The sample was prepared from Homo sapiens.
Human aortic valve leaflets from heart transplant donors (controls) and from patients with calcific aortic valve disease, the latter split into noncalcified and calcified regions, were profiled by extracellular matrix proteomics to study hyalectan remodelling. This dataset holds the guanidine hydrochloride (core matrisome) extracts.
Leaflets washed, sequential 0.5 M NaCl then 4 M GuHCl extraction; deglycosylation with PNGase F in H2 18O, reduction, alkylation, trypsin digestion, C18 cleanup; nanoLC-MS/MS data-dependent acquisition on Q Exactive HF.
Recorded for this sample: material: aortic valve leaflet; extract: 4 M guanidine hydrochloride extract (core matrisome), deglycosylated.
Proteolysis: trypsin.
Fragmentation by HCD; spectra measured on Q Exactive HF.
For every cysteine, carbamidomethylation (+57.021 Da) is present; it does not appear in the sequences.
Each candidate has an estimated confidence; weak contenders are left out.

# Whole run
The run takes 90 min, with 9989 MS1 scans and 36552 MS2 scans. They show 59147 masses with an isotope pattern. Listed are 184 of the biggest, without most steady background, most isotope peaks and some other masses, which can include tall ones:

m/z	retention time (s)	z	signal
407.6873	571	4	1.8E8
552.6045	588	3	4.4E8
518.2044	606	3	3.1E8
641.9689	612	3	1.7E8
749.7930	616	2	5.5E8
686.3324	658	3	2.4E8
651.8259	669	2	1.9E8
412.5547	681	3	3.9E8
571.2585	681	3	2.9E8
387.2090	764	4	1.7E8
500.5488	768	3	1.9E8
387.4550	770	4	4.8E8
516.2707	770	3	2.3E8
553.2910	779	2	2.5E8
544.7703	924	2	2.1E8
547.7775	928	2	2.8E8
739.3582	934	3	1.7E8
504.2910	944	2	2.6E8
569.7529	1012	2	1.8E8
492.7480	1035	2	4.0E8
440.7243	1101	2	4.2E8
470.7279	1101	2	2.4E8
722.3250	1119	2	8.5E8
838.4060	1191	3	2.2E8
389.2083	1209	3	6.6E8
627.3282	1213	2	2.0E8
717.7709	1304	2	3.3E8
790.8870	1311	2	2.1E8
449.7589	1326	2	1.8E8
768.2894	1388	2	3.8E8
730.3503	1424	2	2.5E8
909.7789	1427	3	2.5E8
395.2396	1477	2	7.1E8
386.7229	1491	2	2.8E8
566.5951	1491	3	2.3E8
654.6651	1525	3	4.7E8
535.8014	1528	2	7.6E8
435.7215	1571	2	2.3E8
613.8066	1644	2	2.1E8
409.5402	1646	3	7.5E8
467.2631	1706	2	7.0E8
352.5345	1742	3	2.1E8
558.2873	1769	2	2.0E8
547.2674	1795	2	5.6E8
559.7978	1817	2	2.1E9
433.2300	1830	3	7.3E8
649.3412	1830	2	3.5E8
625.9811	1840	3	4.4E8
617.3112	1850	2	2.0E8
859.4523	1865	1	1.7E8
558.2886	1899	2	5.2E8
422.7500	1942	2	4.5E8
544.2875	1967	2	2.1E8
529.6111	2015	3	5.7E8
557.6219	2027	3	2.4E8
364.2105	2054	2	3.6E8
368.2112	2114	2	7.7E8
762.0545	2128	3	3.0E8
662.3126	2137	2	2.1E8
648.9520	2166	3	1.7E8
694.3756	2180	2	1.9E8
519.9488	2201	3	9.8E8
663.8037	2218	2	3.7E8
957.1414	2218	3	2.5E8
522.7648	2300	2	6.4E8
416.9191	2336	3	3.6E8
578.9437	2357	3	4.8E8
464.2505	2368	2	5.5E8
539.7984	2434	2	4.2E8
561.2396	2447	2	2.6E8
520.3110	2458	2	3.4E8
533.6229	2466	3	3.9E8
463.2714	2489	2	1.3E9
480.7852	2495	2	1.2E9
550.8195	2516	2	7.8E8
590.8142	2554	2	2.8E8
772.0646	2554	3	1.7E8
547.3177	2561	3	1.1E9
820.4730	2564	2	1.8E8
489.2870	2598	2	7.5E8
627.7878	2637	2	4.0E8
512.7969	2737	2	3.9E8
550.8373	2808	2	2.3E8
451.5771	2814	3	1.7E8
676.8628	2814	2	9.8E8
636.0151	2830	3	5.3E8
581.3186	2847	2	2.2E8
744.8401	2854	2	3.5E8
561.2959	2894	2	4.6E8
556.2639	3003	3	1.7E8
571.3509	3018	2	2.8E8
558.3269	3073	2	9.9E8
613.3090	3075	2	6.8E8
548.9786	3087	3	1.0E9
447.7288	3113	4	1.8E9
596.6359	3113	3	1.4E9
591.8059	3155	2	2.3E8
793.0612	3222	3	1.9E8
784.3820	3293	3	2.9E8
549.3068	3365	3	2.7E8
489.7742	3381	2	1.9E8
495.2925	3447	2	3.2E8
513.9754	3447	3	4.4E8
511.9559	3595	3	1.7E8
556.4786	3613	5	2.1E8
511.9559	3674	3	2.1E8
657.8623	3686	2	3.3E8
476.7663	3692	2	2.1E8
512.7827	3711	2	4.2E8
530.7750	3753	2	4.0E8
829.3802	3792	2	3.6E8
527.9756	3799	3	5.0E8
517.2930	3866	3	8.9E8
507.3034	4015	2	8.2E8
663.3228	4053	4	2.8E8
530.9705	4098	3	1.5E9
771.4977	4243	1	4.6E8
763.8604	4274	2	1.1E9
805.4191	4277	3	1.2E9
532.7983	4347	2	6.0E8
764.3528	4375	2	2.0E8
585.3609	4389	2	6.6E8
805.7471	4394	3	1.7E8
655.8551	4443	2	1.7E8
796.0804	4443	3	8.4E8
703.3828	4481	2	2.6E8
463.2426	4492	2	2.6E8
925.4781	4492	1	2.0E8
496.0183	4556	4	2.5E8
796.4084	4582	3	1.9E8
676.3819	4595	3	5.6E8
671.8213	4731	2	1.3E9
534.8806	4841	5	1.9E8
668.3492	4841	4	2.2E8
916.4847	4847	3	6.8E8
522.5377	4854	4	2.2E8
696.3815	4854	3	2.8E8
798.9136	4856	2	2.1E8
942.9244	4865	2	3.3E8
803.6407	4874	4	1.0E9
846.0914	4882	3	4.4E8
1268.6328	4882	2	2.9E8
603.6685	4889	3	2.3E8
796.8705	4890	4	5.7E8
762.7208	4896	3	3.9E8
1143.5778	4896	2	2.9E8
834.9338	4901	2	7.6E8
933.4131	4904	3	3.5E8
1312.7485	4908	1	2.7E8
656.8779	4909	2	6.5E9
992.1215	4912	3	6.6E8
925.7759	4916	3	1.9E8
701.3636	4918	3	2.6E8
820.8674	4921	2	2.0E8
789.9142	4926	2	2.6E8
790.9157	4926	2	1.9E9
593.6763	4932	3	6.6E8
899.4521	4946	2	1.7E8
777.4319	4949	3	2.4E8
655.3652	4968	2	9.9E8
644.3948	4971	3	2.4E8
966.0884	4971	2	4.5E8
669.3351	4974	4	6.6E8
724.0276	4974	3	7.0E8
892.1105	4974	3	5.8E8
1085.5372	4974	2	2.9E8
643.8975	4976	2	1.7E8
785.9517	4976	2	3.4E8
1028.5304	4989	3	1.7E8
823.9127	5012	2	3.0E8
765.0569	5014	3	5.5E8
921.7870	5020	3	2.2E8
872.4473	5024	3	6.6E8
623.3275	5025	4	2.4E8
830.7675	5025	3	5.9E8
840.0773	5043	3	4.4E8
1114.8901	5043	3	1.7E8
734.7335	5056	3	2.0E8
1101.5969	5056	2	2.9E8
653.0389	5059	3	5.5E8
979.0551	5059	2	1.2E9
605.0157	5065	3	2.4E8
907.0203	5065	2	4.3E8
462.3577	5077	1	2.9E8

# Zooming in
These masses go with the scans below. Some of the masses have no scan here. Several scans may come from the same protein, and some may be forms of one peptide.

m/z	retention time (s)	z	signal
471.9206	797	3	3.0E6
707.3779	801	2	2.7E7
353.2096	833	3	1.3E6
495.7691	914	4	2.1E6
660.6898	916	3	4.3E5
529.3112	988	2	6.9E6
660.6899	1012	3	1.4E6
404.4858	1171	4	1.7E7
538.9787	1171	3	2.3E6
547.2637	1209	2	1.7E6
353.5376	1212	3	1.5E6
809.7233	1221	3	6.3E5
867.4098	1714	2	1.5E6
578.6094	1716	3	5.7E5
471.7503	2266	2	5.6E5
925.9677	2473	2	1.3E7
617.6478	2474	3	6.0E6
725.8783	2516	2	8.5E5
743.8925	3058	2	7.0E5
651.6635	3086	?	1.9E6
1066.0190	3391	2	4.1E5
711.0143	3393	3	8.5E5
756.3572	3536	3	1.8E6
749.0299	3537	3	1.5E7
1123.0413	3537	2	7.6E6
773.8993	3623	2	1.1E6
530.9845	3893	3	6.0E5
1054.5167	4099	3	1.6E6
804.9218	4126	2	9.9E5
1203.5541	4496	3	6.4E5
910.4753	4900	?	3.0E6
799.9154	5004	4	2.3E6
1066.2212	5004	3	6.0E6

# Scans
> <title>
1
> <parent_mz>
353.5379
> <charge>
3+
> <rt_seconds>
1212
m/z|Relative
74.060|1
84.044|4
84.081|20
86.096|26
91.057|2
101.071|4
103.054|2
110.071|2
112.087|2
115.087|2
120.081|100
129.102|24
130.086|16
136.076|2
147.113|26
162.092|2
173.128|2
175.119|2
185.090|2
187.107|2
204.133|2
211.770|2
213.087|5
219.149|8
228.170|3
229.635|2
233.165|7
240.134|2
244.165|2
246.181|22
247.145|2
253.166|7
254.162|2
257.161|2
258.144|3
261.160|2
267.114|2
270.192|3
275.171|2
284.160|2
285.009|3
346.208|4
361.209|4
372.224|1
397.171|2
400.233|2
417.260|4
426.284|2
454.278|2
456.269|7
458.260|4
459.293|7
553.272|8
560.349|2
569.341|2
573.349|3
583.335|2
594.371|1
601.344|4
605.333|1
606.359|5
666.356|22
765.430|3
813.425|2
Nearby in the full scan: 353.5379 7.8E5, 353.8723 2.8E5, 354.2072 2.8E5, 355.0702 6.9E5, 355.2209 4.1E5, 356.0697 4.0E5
Interpretation: FLRPSPN[+0.9840]VK [99%]
Protein: Target of Nesh-SH3 (ABI3BP, Q7Z7G0)
Labelled peaks: y(1) = 147.113; y(1)++ = 74.060; y(2) = 246.181; y(3) = 361.209; y(4) = 458.260; y(4)++ = 229.635; y(8)++ = 456.269; b(2) = 261.160; b(3) = 417.260; b(5) = 601.344; b(7) = 813.425; y(1)-H2O = 129.102; y(1)-NH3 = 130.086; y(2)-H2O = 228.170; b(3)-NH3 = 400.233; b(5)-H2O = 583.335; a(2) = 233.165; a(5) = 573.349; internal PS = 185.090; internal PN[+0.9840] = 213.087; internal RP = 254.162; internal LR = 270.192; internal PSPN[+0.9840] = 397.171; internal LRPS = 454.278; immonium K-NH3 = 84.081; immonium L/I = 86.096; immonium R-NH3 = 112.087; immonium F = 120.081

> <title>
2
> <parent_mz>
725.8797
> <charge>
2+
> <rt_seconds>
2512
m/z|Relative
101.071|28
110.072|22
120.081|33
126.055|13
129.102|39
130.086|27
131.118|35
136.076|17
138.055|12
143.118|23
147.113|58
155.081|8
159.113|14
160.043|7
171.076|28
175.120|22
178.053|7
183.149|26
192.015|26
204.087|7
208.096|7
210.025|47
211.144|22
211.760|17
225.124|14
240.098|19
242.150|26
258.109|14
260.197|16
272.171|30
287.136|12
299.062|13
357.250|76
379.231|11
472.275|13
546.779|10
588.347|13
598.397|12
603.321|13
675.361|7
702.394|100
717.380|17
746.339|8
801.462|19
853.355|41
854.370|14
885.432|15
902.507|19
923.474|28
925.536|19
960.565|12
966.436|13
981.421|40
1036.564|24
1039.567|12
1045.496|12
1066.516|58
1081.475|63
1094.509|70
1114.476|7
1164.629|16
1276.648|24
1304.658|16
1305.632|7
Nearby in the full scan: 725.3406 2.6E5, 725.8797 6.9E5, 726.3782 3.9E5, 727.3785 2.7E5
Interpretation: TGQQLTSDQLPIK and a sodium ion in place of a proton (+21.982 Da), position not fixed by the fragments [90%]
Protein: Target of Nesh-SH3 (ABI3BP, Q7Z7G0)
Labelled peaks: y(1) = 147.113; y(2) = 260.197; y(3) = 357.250; y(5) = 598.397; y(8) = 923.474; y(9) = 1036.564; y(10) = 1164.629; y(12)++ = 675.361; b(3) = 287.136; b(8) = 853.355; b(9) = 981.421; b(10) = 1094.509; b(12) = 1304.658; y(1)-H2O = 129.102; y(1)-NH3 = 130.086; a(10) = 1066.516; a(12) = 1276.648; p-NH3++ = 717.380; immonium Q = 101.071

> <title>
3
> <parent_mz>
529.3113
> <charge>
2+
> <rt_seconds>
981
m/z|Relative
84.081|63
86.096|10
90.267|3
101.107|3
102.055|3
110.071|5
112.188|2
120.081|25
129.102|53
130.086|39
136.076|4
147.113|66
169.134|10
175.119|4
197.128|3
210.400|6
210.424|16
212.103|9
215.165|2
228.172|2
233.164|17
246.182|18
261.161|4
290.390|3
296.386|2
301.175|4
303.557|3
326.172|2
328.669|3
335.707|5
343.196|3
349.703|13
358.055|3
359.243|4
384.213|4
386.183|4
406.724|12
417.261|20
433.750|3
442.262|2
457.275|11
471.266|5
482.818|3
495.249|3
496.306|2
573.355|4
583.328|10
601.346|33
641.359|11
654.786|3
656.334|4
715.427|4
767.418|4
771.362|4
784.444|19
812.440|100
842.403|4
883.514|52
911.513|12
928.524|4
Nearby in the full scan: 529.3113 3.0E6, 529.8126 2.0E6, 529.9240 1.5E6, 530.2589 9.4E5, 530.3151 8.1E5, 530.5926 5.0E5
Compared with scan 1, this peptide measures about 0.98 Da lighter. Shared peaks include scan 1's b(2), b(3), b(5), y(1) and y(2). Shifted by that mass: scan 1's b(7) to 812.440, y(4) to 457.275.
Interpretation: FLRPSPNVK [99%]
Protein: Target of Nesh-SH3 (ABI3BP, Q7Z7G0)
Labelled peaks: y(1) = 147.113; y(2) = 246.182; y(4) = 457.275; y(6) = 641.359; b(2) = 261.161; b(3) = 417.261; b(5) = 601.346; b(5)++ = 301.175; b(6)++ = 349.703; b(7) = 812.440; b(7)++ = 406.724; b(8) = 911.513; y(1)-H2O = 129.102; y(1)-NH3 = 130.086; y(2)-H2O = 228.172; y(3)-NH3 = 343.196; b(4)-H2O = 496.306; a(2) = 233.164; a(5) = 573.355; a(7) = 784.444; a(8) = 883.514; internal PN = 212.103; immonium K-NH3 = 84.081; immonium L/I = 86.096; immonium K = 101.107; immonium F = 120.081

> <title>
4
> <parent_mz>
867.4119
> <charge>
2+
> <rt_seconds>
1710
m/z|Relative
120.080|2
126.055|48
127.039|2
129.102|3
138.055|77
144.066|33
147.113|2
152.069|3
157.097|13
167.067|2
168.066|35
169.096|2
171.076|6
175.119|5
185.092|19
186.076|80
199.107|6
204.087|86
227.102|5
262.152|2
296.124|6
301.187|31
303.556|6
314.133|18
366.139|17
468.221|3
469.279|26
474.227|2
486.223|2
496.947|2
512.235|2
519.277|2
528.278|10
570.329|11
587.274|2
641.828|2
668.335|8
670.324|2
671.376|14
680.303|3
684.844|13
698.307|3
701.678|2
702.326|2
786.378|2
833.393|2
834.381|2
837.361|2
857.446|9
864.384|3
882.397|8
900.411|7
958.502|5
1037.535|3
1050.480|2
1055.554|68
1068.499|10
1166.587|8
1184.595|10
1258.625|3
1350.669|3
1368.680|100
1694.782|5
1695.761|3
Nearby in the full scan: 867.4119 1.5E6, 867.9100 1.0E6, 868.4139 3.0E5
Interpretation: SPEPTWTTPAPGK with O-linked sugar of composition HexNAc1Hex1 (+365.132 Da) (unlocalised) [90%]
Protein: Target of Nesh-SH3 (ABI3BP, Q7Z7G0)
Labelled peaks: y(1) = 147.113; y(3) = 301.187; y(5) = 469.279; y(6) = 570.329; y(7) = 671.376; y(8) = 857.446; y(9) = 958.502; y(10) = 1055.554; y(10)++ = 528.278; y(11) = 1184.595; b(2) = 185.092; b(3) = 314.133; b(5) = 512.235; b(6) = 698.307; b(8) = 900.411; b(10) = 1068.499; y(1)-H2O = 129.102; y(10)-H2O = 1037.535; y(10)-H2O++ = 519.277; y(11)-H2O = 1166.587; b(3)-H2O = 296.124; b(6)-H2O = 680.303; b(8)-H2O = 882.397; b(10)-H2O = 1050.480; a(2) = 157.097; a(6) = 670.324; HexNAc fragment oxonium = 138.055; HexNAc fragment oxonium = 144.066; HexNAc-2H2O oxonium = 168.066; HexNAc-H2O oxonium = 186.076; HexNAc oxonium = 204.087; HexHexNAc oxonium = 366.139; Y0++ = 684.844; Y1++ = 786.378; Y0 = 1368.680; internal PA = 169.096; internal PT = 199.107; internal PE = 227.102

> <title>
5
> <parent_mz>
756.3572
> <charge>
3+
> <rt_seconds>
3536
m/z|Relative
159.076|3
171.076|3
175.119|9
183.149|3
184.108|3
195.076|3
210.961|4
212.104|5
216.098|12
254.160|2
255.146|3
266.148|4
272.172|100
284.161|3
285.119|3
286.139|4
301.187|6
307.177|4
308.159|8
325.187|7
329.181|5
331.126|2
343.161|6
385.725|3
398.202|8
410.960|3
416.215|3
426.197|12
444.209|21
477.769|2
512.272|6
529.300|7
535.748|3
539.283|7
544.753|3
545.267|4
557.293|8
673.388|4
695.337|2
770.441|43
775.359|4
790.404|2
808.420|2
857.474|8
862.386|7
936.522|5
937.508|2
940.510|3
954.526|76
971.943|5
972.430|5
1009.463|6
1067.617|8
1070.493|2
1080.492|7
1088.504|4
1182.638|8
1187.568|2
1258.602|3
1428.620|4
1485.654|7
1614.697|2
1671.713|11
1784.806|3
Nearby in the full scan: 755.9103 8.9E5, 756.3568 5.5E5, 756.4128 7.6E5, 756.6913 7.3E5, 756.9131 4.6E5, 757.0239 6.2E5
Interpretation: NPLGEGPVSNTVAFSTESADPR, carrying a sodium ion in place of a proton (+21.982 Da) at an undetermined site [40%]
Protein: Target of Nesh-SH3 (ABI3BP, Q7Z7G0), if the peptide is right
Labelled peaks: y(1) = 175.119; y(2) = 272.172; y(5) = 545.267; y(7) = 775.359; y(8) = 862.386; y(9) = 1009.463; y(10) = 1080.492; y(19)++ = 971.943; b(2) = 212.104; b(3) = 325.187; b(11) = 1088.504; b(12) = 1187.568; b(13) = 1258.602; y(2)-H2O = 254.160; y(2)-NH3 = 255.146; b(2)-NH3 = 195.076; b(3)-H2O = 307.177; b(3)-NH3 = 308.159; b(11)-H2O = 1070.493; a(2) = 184.108; internal PVS-H2O = 266.148; internal PVS = 284.161; internal PVSN = 398.202

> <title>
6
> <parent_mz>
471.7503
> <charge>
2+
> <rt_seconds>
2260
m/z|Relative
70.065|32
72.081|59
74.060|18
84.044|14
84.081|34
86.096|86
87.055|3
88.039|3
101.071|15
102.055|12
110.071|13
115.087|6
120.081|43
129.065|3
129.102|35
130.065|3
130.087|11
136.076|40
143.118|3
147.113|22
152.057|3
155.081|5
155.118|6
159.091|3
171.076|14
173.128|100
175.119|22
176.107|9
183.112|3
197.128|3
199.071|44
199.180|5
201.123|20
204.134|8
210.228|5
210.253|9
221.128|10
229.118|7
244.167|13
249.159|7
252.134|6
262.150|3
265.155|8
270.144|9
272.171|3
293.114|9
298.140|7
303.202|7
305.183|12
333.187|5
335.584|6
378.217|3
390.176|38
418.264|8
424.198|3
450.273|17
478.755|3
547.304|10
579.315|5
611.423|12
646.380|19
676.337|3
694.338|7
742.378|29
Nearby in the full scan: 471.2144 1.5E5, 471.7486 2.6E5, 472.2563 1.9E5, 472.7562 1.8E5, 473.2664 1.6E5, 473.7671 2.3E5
Interpretation: TVYEFGVK [80%]
Protein: Target of Nesh-SH3 (ABI3BP, Q7Z7G0), if the peptide is right
Labelled peaks: y(1) = 147.113; y(3) = 303.202; y(4) = 450.273; y(5) = 579.315; y(6) = 742.378; b(2) = 201.123; y(1)-H2O = 129.102; y(1)-NH3 = 130.087; b(2)-H2O = 183.112; a(1) = 74.060; a(2) = 173.128; immonium V = 72.081; immonium E-H2O = 84.044; immonium K-NH3 = 84.081; immonium E = 102.055; immonium F = 120.081; immonium Y = 136.076

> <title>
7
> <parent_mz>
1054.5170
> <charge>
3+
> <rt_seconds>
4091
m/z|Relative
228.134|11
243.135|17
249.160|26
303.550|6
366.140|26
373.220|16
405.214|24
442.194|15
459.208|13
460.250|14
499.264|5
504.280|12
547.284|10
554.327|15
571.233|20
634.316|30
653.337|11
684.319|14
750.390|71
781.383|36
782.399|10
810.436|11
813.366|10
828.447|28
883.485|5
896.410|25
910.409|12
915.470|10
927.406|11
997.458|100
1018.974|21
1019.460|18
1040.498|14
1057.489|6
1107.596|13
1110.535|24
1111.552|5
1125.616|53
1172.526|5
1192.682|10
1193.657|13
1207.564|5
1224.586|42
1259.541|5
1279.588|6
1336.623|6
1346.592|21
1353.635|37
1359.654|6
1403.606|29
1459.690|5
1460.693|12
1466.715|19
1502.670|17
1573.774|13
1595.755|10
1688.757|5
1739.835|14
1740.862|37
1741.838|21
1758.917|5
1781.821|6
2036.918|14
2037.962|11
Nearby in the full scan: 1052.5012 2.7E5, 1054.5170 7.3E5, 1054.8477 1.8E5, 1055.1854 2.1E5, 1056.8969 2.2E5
Interpretation: IETDIKQPTVPASGEELENITDFSSSPTR [99%]
Protein: Target of Nesh-SH3 (ABI3BP, Q7Z7G0)
Labelled peaks: y(3) = 373.220; y(4) = 460.250; y(5) = 547.284; y(6) = 634.316; y(7) = 781.383; y(8) = 896.410; y(9) = 997.458; y(10) = 1110.535; y(11) = 1224.586; y(12) = 1353.635; y(13) = 1466.715; y(14) = 1595.755; y(16) = 1781.821; y(19)++ = 1018.974; b(2) = 243.135; b(4) = 459.208; b(7) = 828.447; b(10) = 1125.616; y(11)-NH3 = 1207.564; b(7)-H2O = 810.436; b(10)-H2O = 1107.596; internal NI = 228.134; internal PASGE = 442.194; internal PASGEE = 571.233

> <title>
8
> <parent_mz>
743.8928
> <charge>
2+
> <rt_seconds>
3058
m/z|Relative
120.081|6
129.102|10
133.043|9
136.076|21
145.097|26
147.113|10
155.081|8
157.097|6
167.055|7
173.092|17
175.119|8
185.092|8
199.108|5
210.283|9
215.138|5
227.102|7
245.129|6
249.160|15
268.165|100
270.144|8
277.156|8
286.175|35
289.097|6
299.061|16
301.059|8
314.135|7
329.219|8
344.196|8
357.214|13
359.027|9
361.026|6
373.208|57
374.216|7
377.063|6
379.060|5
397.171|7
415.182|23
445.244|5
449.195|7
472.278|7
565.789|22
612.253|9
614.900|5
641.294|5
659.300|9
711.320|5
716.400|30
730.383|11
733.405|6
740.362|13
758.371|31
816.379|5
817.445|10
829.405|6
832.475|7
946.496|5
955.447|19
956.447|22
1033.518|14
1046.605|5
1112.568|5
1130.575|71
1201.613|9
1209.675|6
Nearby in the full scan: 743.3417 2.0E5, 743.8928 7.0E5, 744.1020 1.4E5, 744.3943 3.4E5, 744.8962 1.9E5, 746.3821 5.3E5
Interpretation: ATLAPSETPFVPQ[+0.9840]K [98%]
Protein: Target of Nesh-SH3 (ABI3BP, Q7Z7G0)
Labelled peaks: y(1) = 147.113; y(3) = 373.208; y(4) = 472.278; y(6) = 716.400; y(7) = 817.445; y(8) = 946.496; y(9) = 1033.518; y(10) = 1130.575; y(10)++ = 565.789; y(11) = 1201.613; b(2) = 173.092; b(3) = 286.175; b(4) = 357.214; y(1)-H2O = 129.102; y(10)-H2O = 1112.568; b(2)-H2O = 155.081; b(3)-H2O = 268.165; a(2) = 145.097; a(4) = 329.219; internal PS-CO = 157.097; internal PS = 185.092; internal TP = 199.108; internal TL = 215.138; internal PQ[+0.9840] = 227.102; internal PF = 245.129; internal PSE = 314.135; internal PFV = 344.196; internal PSET = 415.182; internal TPFV = 445.244; internal PSETPF = 659.300; immonium F = 120.081

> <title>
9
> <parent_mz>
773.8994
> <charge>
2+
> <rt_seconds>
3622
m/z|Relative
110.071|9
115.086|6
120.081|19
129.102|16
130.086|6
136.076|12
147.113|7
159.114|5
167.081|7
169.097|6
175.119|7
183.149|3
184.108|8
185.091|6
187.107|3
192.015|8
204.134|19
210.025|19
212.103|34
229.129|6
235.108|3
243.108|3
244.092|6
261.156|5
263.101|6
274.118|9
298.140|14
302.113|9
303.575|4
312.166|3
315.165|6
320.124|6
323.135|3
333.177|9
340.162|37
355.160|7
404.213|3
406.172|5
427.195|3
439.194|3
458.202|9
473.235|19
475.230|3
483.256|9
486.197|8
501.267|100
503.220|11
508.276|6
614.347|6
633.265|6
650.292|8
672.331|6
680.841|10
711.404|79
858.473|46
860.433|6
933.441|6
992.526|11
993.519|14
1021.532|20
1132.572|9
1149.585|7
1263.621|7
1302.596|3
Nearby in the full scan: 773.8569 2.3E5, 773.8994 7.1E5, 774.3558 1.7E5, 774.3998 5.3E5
Interpretation: VSPNQYFPLPAEGK [99%]
Protein: Target of Nesh-SH3 (ABI3BP, Q7Z7G0)
Labelled peaks: y(1) = 147.113; y(2) = 204.134; y(3) = 333.177; y(4) = 404.213; y(5) = 501.267; y(6) = 614.347; y(7) = 711.404; y(8) = 858.473; y(9) = 1021.532; y(10) = 1149.585; y(11) = 1263.621; y(12)++ = 680.841; b(2) = 187.107; b(8) = 933.441; y(1)-H2O = 129.102; y(1)-NH3 = 130.086; y(3)-H2O = 315.165; y(5)-H2O = 483.256; y(10)-NH3 = 1132.572; y(12)-NH3++ = 672.331; b(2)-H2O = 169.097; a(2) = 159.114; internal SP-H2O = 167.081; internal PN-CO = 184.108; internal SP = 185.091; internal PN = 212.103; internal NQ = 243.108; internal PAE = 298.140; internal PNQ = 340.162; internal PAEG = 355.160; internal NQY = 406.172; internal SPNQ = 427.195; internal QYF = 439.194; internal PLPAE = 508.276; internal PNQYF = 650.292; immonium F = 120.081; immonium Y = 136.076

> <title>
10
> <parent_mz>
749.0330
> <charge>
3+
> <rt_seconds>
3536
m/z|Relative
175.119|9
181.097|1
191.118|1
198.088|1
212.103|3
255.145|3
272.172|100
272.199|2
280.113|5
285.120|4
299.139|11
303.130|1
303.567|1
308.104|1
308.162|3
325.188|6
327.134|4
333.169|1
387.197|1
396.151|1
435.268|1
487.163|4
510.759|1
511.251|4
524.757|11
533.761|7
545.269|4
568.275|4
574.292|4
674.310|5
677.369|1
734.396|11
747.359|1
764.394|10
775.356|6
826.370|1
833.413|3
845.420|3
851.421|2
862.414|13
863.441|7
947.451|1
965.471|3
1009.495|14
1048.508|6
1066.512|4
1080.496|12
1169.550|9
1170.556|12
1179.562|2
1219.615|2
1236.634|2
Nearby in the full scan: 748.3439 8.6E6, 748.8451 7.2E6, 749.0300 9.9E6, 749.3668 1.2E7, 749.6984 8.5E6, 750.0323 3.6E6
Interpretation: NPLGEGPVSNTVAFSTESADPR [98%]
Protein: Target of Nesh-SH3 (ABI3BP, Q7Z7G0)
Labelled peaks: y(1) = 175.119; y(2) = 272.172; y(3) = 387.197; y(5) = 545.269; y(6) = 674.310; y(7) = 775.356; y(10) = 1080.496; y(11) = 1179.562; b(2) = 212.103; b(3) = 325.188; b(5) = 511.251; b(6) = 568.275; b(8) = 764.394; b(9) = 851.421; b(10) = 965.471; b(11) = 1066.512; b(13) = 1236.634; y(2)-NH3 = 255.145; b(3)-NH3 = 308.162; b(8)-NH3 = 747.359; b(9)-H2O = 833.413; b(10)-H2O = 947.451; b(11)-H2O = 1048.508; internal SNT-H2O = 285.120; internal SNT = 303.130

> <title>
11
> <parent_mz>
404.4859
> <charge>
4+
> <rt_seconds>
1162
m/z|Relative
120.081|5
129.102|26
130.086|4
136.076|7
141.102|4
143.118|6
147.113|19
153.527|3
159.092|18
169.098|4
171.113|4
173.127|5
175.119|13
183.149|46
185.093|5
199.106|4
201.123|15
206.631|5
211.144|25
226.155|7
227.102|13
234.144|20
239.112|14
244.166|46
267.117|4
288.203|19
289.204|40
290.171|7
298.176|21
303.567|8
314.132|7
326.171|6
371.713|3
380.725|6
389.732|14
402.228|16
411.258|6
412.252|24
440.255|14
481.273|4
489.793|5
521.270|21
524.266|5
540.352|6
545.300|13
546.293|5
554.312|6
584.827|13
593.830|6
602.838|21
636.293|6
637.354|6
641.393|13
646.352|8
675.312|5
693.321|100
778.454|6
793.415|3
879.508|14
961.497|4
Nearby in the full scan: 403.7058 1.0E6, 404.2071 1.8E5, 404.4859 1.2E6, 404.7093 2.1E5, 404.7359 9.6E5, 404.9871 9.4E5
Interpretation: IPLSPEVTHTKPAPK [99%]
Protein: Target of Nesh-SH3 (ABI3BP, Q7Z7G0)
Labelled peaks: y(1) = 147.113; y(2) = 244.166; y(4) = 412.252; y(4)++ = 206.631; y(5) = 540.352; y(6) = 641.393; y(7) = 778.454; y(7)++ = 389.732; y(8) = 879.508; y(8)++ = 440.255; y(9)++ = 489.793; y(10)++ = 554.312; y(11)++ = 602.838; y(11)+++ = 402.228; y(12)++ = 646.352; b(2) = 211.144; b(4) = 411.258; b(6) = 637.354; y(1)-H2O = 129.102; y(1)-NH3 = 130.086; y(2)-H2O = 226.155; y(3)-NH3 = 298.176; y(7)-H2O++ = 380.725; y(9)-NH3++ = 481.273; y(10)-H2O++ = 545.300; b(11)-NH3++ = 593.830; a(2) = 183.149; internal PA-CO = 141.102; internal PA = 169.098; internal LS-CO = 173.127; internal SP = 185.093; internal PE-CO = 199.106; internal LS = 201.123; internal PE = 227.102; internal TH = 239.112; internal PEV = 326.171

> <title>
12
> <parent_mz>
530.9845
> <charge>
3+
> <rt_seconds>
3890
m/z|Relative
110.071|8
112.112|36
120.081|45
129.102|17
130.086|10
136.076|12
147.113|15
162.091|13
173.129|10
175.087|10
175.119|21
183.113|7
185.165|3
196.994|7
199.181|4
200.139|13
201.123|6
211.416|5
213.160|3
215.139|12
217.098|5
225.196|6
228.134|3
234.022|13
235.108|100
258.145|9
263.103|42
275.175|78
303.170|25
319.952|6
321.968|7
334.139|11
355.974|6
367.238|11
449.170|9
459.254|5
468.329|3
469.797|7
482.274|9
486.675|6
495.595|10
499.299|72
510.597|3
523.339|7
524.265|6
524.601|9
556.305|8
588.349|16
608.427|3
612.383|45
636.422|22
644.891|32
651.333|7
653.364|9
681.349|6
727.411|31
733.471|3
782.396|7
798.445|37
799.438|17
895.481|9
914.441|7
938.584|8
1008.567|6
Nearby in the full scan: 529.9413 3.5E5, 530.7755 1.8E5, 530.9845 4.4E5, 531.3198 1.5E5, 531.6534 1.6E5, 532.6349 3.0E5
Interpretation: [+26.0157]-YLIVVRPAPPPSQK [80%]
Protein: Target of Nesh-SH3 (ABI3BP, Q7Z7G0), if the peptide is right
Labelled peaks: y(1) = 147.113; y(2) = 275.175; y(4) = 459.254; y(5) = 556.305; y(6) = 653.364; y(11)++ = 588.349; y(12)++ = 644.891; b(2) = 303.170; b(8) = 938.584; b(8)++ = 469.797; y(1)-H2O = 129.102; y(1)-NH3 = 130.086; y(2)-NH3 = 258.145; a(1) = 162.091; internal IVVR = 468.329; immonium Y = 136.076

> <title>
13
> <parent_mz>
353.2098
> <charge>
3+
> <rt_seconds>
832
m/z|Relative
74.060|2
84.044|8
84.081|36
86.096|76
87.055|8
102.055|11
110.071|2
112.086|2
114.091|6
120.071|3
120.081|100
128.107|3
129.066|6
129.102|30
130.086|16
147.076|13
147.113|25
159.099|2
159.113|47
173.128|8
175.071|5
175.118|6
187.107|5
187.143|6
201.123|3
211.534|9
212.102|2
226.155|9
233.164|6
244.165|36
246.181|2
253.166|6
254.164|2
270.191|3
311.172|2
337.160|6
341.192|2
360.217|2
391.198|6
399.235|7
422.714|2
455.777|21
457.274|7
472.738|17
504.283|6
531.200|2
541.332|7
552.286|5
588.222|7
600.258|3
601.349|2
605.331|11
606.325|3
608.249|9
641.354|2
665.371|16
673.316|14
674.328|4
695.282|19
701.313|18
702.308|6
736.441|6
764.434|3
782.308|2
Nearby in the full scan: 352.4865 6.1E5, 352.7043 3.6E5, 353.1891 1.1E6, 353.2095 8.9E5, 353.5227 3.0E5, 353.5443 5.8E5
Same neutral mass as scan 3, in a different charge state, but 2 min earlier. The peaks in common include scan 3's b(5), y(1), y(2), y(4) and y(6).
Interpretation: FLRPSPNVK [99%]
Protein: Target of Nesh-SH3 (ABI3BP, Q7Z7G0)
Labelled peaks: y(1) = 147.113; y(1)++ = 74.060; y(2) = 246.181; y(4) = 457.274; y(6) = 641.354; y(7)++ = 399.235; y(8)++ = 455.777; b(5) = 601.349; y(1)-H2O = 129.102; y(1)-NH3 = 130.086; b(6)-NH3++ = 341.192; a(2) = 233.164; internal PNV = 311.172; immonium K-NH3 = 84.081; immonium L/I = 86.096; immonium N = 87.055; immonium R-NH3 = 112.086; immonium F = 120.081

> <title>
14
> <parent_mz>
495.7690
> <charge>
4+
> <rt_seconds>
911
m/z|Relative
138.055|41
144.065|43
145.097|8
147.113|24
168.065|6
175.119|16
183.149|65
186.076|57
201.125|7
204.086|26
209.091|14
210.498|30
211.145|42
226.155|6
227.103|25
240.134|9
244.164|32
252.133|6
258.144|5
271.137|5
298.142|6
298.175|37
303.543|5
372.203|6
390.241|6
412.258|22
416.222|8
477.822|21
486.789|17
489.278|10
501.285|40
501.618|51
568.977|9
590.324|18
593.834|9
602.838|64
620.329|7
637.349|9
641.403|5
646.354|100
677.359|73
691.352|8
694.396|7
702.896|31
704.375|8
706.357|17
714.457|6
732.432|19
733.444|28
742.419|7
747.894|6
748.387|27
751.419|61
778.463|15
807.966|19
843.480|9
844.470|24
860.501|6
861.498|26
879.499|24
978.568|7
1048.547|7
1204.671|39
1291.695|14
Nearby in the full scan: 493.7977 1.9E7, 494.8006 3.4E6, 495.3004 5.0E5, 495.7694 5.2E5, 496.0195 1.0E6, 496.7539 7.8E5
Interpretation: IPLSPEVTHTKPAPK plus O-linked sugar of composition HexNAc1Hex1 (+365.132 Da), site not determined [90%]
Protein: Target of Nesh-SH3 (ABI3BP, Q7Z7G0)
Labelled peaks: y(1) = 147.113; y(2) = 244.164; y(4) = 412.258; y(6) = 641.403; y(7) = 778.463; y(8) = 879.499; y(9) = 978.568; y(11) = 1204.671; y(11)++ = 602.838; y(12) = 1291.695; y(12)++ = 646.354; y(13)++ = 702.896; y(14)++ = 751.419; y(14)+++ = 501.285; b(2) = 211.145; b(6) = 637.349; y(2)-H2O = 226.155; y(3)-NH3 = 298.175; y(8)-H2O = 861.498; y(13)-NH3++ = 694.396; y(14)-H2O++ = 742.419; b(11)-NH3++ = 593.834; a(2) = 183.149; HexNAc fragment oxonium = 138.055; HexNAc fragment oxonium = 144.065; HexNAc-2H2O oxonium = 168.065; HexNAc-H2O oxonium = 186.076; HexNAc oxonium = 204.086; Y0++ = 807.966; internal LS = 201.125; internal PE-H2O = 209.091; internal PE = 227.103; y(14)+++ isotope = 501.618

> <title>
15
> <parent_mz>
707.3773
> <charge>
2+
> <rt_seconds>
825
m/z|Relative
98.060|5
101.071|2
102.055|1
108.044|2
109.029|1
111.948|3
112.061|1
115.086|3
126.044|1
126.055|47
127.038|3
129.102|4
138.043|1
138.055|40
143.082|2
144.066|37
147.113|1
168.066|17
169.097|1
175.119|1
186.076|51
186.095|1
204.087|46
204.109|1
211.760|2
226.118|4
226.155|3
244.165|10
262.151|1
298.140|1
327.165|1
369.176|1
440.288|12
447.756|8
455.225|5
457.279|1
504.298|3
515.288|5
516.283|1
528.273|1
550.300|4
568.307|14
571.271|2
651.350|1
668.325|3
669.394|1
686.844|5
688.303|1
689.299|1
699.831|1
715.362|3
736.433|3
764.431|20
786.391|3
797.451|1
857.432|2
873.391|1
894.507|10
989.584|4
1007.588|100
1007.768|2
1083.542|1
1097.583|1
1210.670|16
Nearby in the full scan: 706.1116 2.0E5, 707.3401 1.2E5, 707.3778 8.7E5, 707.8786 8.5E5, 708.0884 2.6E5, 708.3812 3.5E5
Interpretation: IPQT[+406.1587]QPVPK [90%]
Protein: Target of Nesh-SH3 (ABI3BP, Q7Z7G0)
Labelled peaks: y(1) = 147.113; y(2) = 244.165; y(4) = 440.288; y(6) = 669.394; y(7) = 797.451; y(8) = 894.507; y(8)++ = 447.756; b(5) = 568.307; b(7) = 764.431; y(1)-H2O = 129.102; y(2)-H2O = 226.155; b(5)-H2O = 550.300; a(7) = 736.433; HexNAc fragment oxonium = 138.055; HexNAc fragment oxonium = 144.066; HexNAc-2H2O oxonium = 168.066; HexNAc-H2O oxonium = 186.076; HexNAc oxonium = 204.087; Y0++ = 504.298; Y0 = 1007.588; Y1 = 1210.670; internal PQ = 226.118; internal PQT = 327.165; internal PQTQ = 455.225; internal PQTQPV = 651.350; immonium Q = 101.071

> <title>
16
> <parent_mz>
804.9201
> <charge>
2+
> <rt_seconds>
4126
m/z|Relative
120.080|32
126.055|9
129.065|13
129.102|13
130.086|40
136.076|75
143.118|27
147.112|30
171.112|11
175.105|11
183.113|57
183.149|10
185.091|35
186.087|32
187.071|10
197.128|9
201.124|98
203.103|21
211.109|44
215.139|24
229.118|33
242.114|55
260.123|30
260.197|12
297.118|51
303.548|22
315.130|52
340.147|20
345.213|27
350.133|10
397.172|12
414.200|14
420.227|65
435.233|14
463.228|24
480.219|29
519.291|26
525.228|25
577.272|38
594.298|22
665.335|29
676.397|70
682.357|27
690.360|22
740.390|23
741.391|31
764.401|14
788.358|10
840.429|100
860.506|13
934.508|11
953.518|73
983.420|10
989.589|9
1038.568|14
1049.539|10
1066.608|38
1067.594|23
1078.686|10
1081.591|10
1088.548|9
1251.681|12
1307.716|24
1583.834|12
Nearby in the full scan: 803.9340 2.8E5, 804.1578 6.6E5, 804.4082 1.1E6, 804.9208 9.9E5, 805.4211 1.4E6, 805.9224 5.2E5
Interpretation: EVEGQILGTYVCIK [99%]
Protein: C4b-binding protein beta chain (C4BPB, P20851)
Labelled peaks: y(1) = 147.112; y(2) = 260.197; y(3) = 420.227; y(4) = 519.291; y(5) = 682.357; y(7) = 840.429; y(8) = 953.518; y(9) = 1066.608; y(11) = 1251.681; y(13)++ = 740.390; b(2) = 229.118; y(1)-H2O = 129.102; y(1)-NH3 = 130.086; y(5)-NH3 = 665.335; b(2)-H2O = 211.109; b(3)-H2O = 340.147; b(4)-H2O = 397.172; b(5)-H2O = 525.228; a(2) = 201.124; internal LG-CO = 143.118; internal LG = 171.112; internal GQ = 186.087; internal EG = 187.071; internal EGQ-H2O = 297.118; internal EGQ = 315.130; internal VEGQ = 414.200; immonium Y = 136.076

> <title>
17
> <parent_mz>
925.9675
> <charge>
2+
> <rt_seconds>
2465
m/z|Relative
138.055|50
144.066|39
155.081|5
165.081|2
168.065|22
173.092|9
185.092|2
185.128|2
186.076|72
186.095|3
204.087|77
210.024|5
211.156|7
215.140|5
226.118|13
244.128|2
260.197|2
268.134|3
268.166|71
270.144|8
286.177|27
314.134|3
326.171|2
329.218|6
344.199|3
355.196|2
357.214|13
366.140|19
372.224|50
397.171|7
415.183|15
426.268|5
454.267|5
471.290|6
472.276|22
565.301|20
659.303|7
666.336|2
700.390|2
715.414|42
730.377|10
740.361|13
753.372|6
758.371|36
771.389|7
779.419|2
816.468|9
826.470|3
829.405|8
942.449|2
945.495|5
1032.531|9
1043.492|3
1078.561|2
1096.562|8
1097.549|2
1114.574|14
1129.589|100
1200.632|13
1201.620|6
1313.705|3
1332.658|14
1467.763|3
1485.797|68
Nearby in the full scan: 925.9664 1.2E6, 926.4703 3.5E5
Interpretation: ATLAPSETPFVPQK + O-linked sugar of composition HexNAc1Hex1 (+365.132 Da) (site open) [90%]
Protein: Target of Nesh-SH3 (ABI3BP, Q7Z7G0)
Labelled peaks: y(3) = 372.224; y(4) = 471.290; y(6) = 715.414; y(7) = 816.468; y(8) = 945.495; y(9) = 1032.531; y(10) = 1129.589; y(10)++ = 565.301; y(11) = 1200.632; y(12) = 1313.705; b(2) = 173.092; b(3) = 286.177; b(4) = 357.214; b(5) = 454.267; b(8) = 771.389; b(11) = 1114.574; y(3)-NH3 = 355.196; b(2)-H2O = 155.081; b(3)-H2O = 268.166; b(8)-H2O = 753.372; b(11)-H2O = 1096.562; a(4) = 329.218; a(5) = 426.268; HexNAc fragment oxonium = 138.055; HexNAc fragment oxonium = 144.066; HexNAc-2H2O oxonium = 168.065; HexNAc-H2O oxonium = 186.076; HexNAc oxonium = 204.087; HexHexNAc oxonium = 366.140; Y0 = 1485.797; internal PS = 185.092; internal LA = 185.128; internal TL = 215.140; internal PQ = 226.118; internal PSE = 314.134; internal PFV = 344.199; internal PSET = 415.183; internal PSETPF = 659.303

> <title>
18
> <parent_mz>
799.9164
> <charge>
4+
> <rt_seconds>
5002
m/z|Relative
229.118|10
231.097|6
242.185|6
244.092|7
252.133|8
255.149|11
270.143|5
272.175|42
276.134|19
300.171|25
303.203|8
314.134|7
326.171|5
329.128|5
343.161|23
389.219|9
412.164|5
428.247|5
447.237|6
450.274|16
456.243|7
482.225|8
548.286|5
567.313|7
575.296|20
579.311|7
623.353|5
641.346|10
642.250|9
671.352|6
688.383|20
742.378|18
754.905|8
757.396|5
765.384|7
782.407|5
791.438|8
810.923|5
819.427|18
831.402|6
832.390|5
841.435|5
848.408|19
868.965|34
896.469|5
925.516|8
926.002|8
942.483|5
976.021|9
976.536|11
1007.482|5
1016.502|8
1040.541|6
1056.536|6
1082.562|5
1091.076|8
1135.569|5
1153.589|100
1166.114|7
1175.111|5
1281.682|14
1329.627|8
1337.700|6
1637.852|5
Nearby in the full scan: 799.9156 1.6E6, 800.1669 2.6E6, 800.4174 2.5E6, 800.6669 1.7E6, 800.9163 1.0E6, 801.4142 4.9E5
Interpretation: WIFQICPATETIVENLKPNTVYEFGVK [99%]
Protein: Target of Nesh-SH3 (ABI3BP, Q7Z7G0)
Labelled peaks: y(3) = 303.203; y(4) = 450.274; y(5) = 579.311; y(6) = 742.378; y(7) = 841.435; y(8) = 942.483; y(9) = 1056.536; y(10) = 1153.589; y(11) = 1281.682; y(11)++ = 641.346; y(13)++ = 754.905; y(14) = 1637.852; y(14)++ = 819.427; y(15)++ = 868.965; y(16)++ = 925.516; y(17)++ = 976.021; y(18)++ = 1040.541; y(19)++ = 1091.076; y(21)++ = 1175.111; b(2) = 300.171; b(3) = 447.237; b(4) = 575.296; b(5) = 688.383; b(6) = 848.408; b(8) = 1016.502; y(10)-H2O = 1135.569; y(14)-NH3++ = 810.923; y(19)-NH3++ = 1082.562; y(21)-H2O++ = 1166.114; b(5)-NH3 = 671.352; b(11)-H2O = 1329.627; a(2) = 272.175; internal VE = 229.118; internal TE = 231.097; internal LK = 242.185; internal EN = 244.092; internal PAT-H2O = 252.133; internal PAT = 270.143; internal FQ = 276.134; internal CPA = 329.128; internal VEN = 343.161; internal IFQ = 389.219; internal IVEN = 456.243

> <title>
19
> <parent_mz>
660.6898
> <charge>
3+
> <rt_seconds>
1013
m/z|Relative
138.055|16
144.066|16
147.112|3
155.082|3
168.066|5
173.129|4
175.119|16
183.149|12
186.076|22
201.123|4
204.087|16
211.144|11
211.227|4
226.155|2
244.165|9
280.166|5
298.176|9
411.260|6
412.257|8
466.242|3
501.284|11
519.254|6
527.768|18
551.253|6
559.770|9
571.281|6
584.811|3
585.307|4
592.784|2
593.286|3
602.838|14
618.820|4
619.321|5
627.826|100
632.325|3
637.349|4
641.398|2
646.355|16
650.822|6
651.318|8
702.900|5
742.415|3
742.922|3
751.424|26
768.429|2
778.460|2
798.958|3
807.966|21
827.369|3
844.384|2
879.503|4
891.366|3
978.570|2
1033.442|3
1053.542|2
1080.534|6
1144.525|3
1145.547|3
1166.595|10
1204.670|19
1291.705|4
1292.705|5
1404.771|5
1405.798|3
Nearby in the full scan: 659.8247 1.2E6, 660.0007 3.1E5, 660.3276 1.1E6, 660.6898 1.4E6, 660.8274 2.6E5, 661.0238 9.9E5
Interpretation: IPLSPEVTHTKPAPK with O-linked sugar of composition HexNAc1Hex1 (+365.132 Da) (unlocalised) [90%]
Protein: Target of Nesh-SH3 (ABI3BP, Q7Z7G0)
Labelled peaks: y(1) = 147.112; y(2) = 244.165; y(4) = 412.257; y(6) = 641.398; y(7) = 778.460; y(8) = 879.503; y(9) = 978.570; y(11) = 1204.670; y(11)++ = 602.838; y(12) = 1291.705; y(12)++ = 646.355; y(13) = 1404.771; y(13)++ = 702.900; y(14)++ = 751.424; y(14)+++ = 501.284; b(2) = 211.144; b(4) = 411.260; b(6) = 637.349; y(2)-H2O = 226.155; y(3)-NH3 = 298.176; y(14)-H2O++ = 742.415; a(2) = 183.149; HexNAc fragment oxonium = 138.055; HexNAc fragment oxonium = 144.066; HexNAc-2H2O oxonium = 168.066; HexNAc-H2O oxonium = 186.076; HexNAc oxonium = 204.087; Y0++ = 807.966; internal LS-CO = 173.129; internal LS = 201.123; y(14)-H2O++ isotope = 742.922; y(12) isotope = 1292.705

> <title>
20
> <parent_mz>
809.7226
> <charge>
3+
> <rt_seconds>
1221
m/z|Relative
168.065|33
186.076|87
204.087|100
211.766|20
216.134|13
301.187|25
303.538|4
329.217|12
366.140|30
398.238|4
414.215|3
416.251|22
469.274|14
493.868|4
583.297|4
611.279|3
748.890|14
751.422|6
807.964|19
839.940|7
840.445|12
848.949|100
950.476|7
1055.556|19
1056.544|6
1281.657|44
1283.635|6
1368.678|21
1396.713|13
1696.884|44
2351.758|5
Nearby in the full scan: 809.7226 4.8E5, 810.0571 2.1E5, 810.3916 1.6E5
Interpretation: ISKSPEPTWTTPAPGK with O-linked sugar of composition HexNAc2Hex2 (+730.264 Da) (unlocalised) [90%]
Protein: Target of Nesh-SH3 (ABI3BP, Q7Z7G0)
Labelled peaks: y(3) = 301.187; y(5) = 469.274; y(10) = 1055.556; y(12) = 1281.657; y(13) = 1368.678; y(14)++ = 748.890; b(3) = 329.217; b(4) = 416.251; b(8) = 840.445; b(13) = 1396.713; b(4)-H2O = 398.238; HexNAc-2H2O oxonium = 168.065; HexNAc-H2O oxonium = 186.076; HexNAc oxonium = 204.087; HexHexNAc oxonium = 366.140; Y0++ = 848.949; Y1++ = 950.476; Y0 = 1696.884; internal SK = 216.134; internal PEPTW = 611.279

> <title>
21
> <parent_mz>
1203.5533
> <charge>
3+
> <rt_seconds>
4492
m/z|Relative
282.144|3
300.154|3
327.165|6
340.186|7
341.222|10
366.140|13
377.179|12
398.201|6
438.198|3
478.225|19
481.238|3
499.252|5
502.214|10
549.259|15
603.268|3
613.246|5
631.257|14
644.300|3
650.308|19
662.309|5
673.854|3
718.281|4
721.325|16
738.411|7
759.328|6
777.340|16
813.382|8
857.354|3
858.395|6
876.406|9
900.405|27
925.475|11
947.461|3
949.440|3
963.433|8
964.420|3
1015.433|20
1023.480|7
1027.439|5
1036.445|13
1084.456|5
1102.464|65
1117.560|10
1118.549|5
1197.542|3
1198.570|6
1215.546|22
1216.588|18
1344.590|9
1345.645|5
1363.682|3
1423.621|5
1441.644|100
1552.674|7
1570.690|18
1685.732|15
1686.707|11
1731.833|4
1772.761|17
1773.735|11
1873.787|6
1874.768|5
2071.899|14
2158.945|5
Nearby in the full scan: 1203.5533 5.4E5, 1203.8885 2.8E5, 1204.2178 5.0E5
Interpretation: VLQPQTATYDVFSSPTTSDEPEISDSYTATSDR [99%]
Protein: Target of Nesh-SH3 (ABI3BP, Q7Z7G0)
Labelled peaks: y(3) = 377.179; y(4) = 478.225; y(5) = 549.259; y(6) = 650.308; y(7) = 813.382; y(8) = 900.405; y(9) = 1015.433; y(10) = 1102.464; y(11) = 1215.546; y(12) = 1344.590; y(13) = 1441.644; y(13)++ = 721.325; y(14) = 1570.690; y(15) = 1685.732; y(16) = 1772.761; y(17) = 1873.787; y(19) = 2071.899; y(19)++ = 1036.445; y(20) = 2158.945; b(3) = 341.222; b(7) = 738.411; b(10) = 1117.560; b(12) = 1363.682; y(10)-H2O = 1084.456; y(13)-H2O = 1423.621; y(14)-H2O = 1552.674; y(14)-NH3++ = 777.340; y(19)-H2O++ = 1027.439; p-H2O+++ = 1197.542; internal PTT-H2O = 282.144; internal PTT = 300.154; internal PQT = 327.165; internal PEI = 340.186; internal PQTA = 398.201; internal PQTAT = 499.252; internal PTTSD = 502.214; internal PTTSDE = 631.257

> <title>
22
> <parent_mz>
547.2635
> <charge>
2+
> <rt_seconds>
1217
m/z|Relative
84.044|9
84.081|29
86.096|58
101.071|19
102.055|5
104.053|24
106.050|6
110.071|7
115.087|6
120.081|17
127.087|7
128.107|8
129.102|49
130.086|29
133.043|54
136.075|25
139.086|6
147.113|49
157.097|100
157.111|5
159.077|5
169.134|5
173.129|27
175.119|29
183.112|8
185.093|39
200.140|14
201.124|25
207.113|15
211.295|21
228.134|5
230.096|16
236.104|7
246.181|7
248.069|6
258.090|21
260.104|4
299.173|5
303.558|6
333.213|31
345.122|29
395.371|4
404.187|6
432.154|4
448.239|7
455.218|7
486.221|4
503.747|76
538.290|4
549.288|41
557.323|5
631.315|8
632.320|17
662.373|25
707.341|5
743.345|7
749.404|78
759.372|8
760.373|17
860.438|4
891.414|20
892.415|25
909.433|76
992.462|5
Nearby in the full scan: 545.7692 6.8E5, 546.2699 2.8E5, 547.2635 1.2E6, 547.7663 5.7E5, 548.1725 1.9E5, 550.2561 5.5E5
Interpretation: SPCSITDSVK [99%]
Protein: Target of Nesh-SH3 (ABI3BP, Q7Z7G0)
Labelled peaks: y(1) = 147.113; y(2) = 246.181; y(3) = 333.213; y(4) = 448.239; y(5) = 549.288; y(6) = 662.373; y(7) = 749.404; y(8) = 909.433; y(8)++ = 455.218; y(9)++ = 503.747; b(2) = 185.093; b(3) = 345.122; b(4) = 432.154; y(1)-H2O = 129.102; y(1)-NH3 = 130.086; y(8)-NH3 = 892.415; a(2) = 157.097; internal SI-CO = 173.129; internal SI-H2O = 183.112; internal SI = 201.124; internal PC-CO = 230.096; internal CS = 248.069; internal PC = 258.090; immonium K-NH3 = 84.081; immonium L/I = 86.096; immonium C(cam) = 133.043

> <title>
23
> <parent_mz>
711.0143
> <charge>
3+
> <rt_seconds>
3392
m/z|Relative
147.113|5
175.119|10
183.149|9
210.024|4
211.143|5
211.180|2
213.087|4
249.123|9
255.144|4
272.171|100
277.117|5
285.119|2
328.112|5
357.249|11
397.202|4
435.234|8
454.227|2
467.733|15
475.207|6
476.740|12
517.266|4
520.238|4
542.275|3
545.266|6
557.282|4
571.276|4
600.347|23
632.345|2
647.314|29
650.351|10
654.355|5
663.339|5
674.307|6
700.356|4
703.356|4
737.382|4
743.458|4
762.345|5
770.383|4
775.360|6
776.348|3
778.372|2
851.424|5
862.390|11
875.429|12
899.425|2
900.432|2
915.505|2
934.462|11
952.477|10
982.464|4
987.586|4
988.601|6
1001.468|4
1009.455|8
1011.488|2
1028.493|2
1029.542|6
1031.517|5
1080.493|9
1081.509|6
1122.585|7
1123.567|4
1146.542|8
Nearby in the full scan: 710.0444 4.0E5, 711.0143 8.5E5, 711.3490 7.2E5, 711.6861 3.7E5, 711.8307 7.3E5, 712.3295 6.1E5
Against scan 10, the neutral mass is about 114.06 Da lighter. Recurring here: that scan's y(1), y(2), y(5), y(6), y(7) and y(10). Shifted by that mass: that scan's b(5) to 397.202 (b(4) here), b(6) to 454.227 (b(5) here), b(8) to 650.351 (b(7) here), b(9) to 737.382 (b(8) here), b(10) to 851.424 (b(9) here).
Interpretation: PLGEGPVSNTVAFSTESADPR [99%]
Protein: Target of Nesh-SH3 (ABI3BP, Q7Z7G0)
Labelled peaks: y(1) = 175.119; y(2) = 272.171; y(5) = 545.266; y(6) = 674.307; y(7) = 775.360; y(8) = 862.390; y(9) = 1009.455; y(10) = 1080.493; b(2) = 211.143; b(4) = 397.202; b(5) = 454.227; b(7) = 650.351; b(8) = 737.382; b(9) = 851.424; b(10) = 952.477; b(12) = 1122.585; y(2)-NH3 = 255.144; b(7)-H2O = 632.345; b(10)-H2O = 934.462; a(2) = 183.149; internal DP = 213.087

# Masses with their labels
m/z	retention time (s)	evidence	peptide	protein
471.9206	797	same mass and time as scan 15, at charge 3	IPQT[+406.1587]QPVPK	ABI3BP
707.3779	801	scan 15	IPQT[+406.1587]QPVPK	ABI3BP
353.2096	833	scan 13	FLRPSPNVK	ABI3BP
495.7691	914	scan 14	IPLSPEVTHTKPAPK with O-linked sugar of composition HexNAc1Hex1 (+365.132 Da); the site is not settled	ABI3BP
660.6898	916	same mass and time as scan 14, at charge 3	IPLSPEVTHTKPAPK, carrying O-linked sugar of composition HexNAc1Hex1 (+365.132 Da) at an undetermined site	ABI3BP
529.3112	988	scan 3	FLRPSPNVK	ABI3BP
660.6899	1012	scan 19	IPLSPEVTHTKPAPK plus O-linked sugar of composition HexNAc1Hex1 (+365.132 Da), site not determined	ABI3BP
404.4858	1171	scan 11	IPLSPEVTHTKPAPK	ABI3BP
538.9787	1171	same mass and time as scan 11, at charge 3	IPLSPEVTHTKPAPK	ABI3BP
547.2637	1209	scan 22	SPCSITDSVK	ABI3BP
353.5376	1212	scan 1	FLRPSPN[+0.9840]VK	ABI3BP
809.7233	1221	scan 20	ISKSPEPTWTTPAPGK plus O-linked sugar of composition HexNAc2Hex2 (+730.264 Da), site not determined	ABI3BP
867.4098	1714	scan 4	SPEPTWTTPAPGK with O-linked sugar of composition HexNAc1Hex1 (+365.132 Da); the site is not settled	ABI3BP
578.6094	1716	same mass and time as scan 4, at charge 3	SPEPTWTTPAPGK with O-linked sugar of composition HexNAc1Hex1 (+365.132 Da); the site is not settled	ABI3BP
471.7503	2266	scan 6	TVYEFGVK (uncertain)	ABI3BP, if the peptide is right
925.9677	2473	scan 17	ATLAPSETPFVPQK and O-linked sugar of composition HexNAc1Hex1 (+365.132 Da), position not fixed by the fragments	ABI3BP
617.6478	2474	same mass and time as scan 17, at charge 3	ATLAPSETPFVPQK + O-linked sugar of composition HexNAc1Hex1 (+365.132 Da) (site open)	ABI3BP
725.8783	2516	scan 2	TGQQLTSDQLPIK and a sodium ion in place of a proton (+21.982 Da), position not fixed by the fragments	ABI3BP
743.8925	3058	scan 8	ATLAPSETPFVPQ[+0.9840]K	ABI3BP
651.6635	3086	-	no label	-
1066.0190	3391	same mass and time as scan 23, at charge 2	PLGEGPVSNTVAFSTESADPR	ABI3BP
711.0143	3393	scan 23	PLGEGPVSNTVAFSTESADPR	ABI3BP
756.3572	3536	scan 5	NPLGEGPVSNTVAFSTESADPR with a sodium ion in place of a proton (+21.982 Da) (unlocalised) (only a guess)	ABI3BP, if the peptide is right
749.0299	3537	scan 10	NPLGEGPVSNTVAFSTESADPR	ABI3BP
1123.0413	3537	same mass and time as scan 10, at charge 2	NPLGEGPVSNTVAFSTESADPR	ABI3BP
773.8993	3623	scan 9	VSPNQYFPLPAEGK	ABI3BP
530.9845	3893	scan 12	[+26.0157]-YLIVVRPAPPPSQK (uncertain)	ABI3BP, if the peptide is right
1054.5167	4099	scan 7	IETDIKQPTVPASGEELENITDFSSSPTR	ABI3BP
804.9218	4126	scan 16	EVEGQILGTYVCIK	C4BPB
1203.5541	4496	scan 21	VLQPQTATYDVFSSPTTSDEPEISDSYTATSDR	ABI3BP
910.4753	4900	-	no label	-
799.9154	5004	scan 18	WIFQICPATETIVENLKPNTVYEFGVK	ABI3BP
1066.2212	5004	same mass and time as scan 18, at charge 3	WIFQICPATETIVENLKPNTVYEFGVK	ABI3BP

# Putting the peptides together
- Scans 1, 2, 3, 4, 7, 8, 9, 10, 11, 13, 14, 15, 17, 18, 19, 20, 21, 22 and 23: 14 peptides of Target of Nesh-SH3 (ABI3BP, Q7Z7G0). These scans cover residues 47-55, 67-80, 169-195, 374-406, 424-437, 489-504, 514-528, 545-553, 753-781, 805-814, 908-929 and 1017-1029 of its 1068 residues. Scans 5, 6 and 12 may belong here too.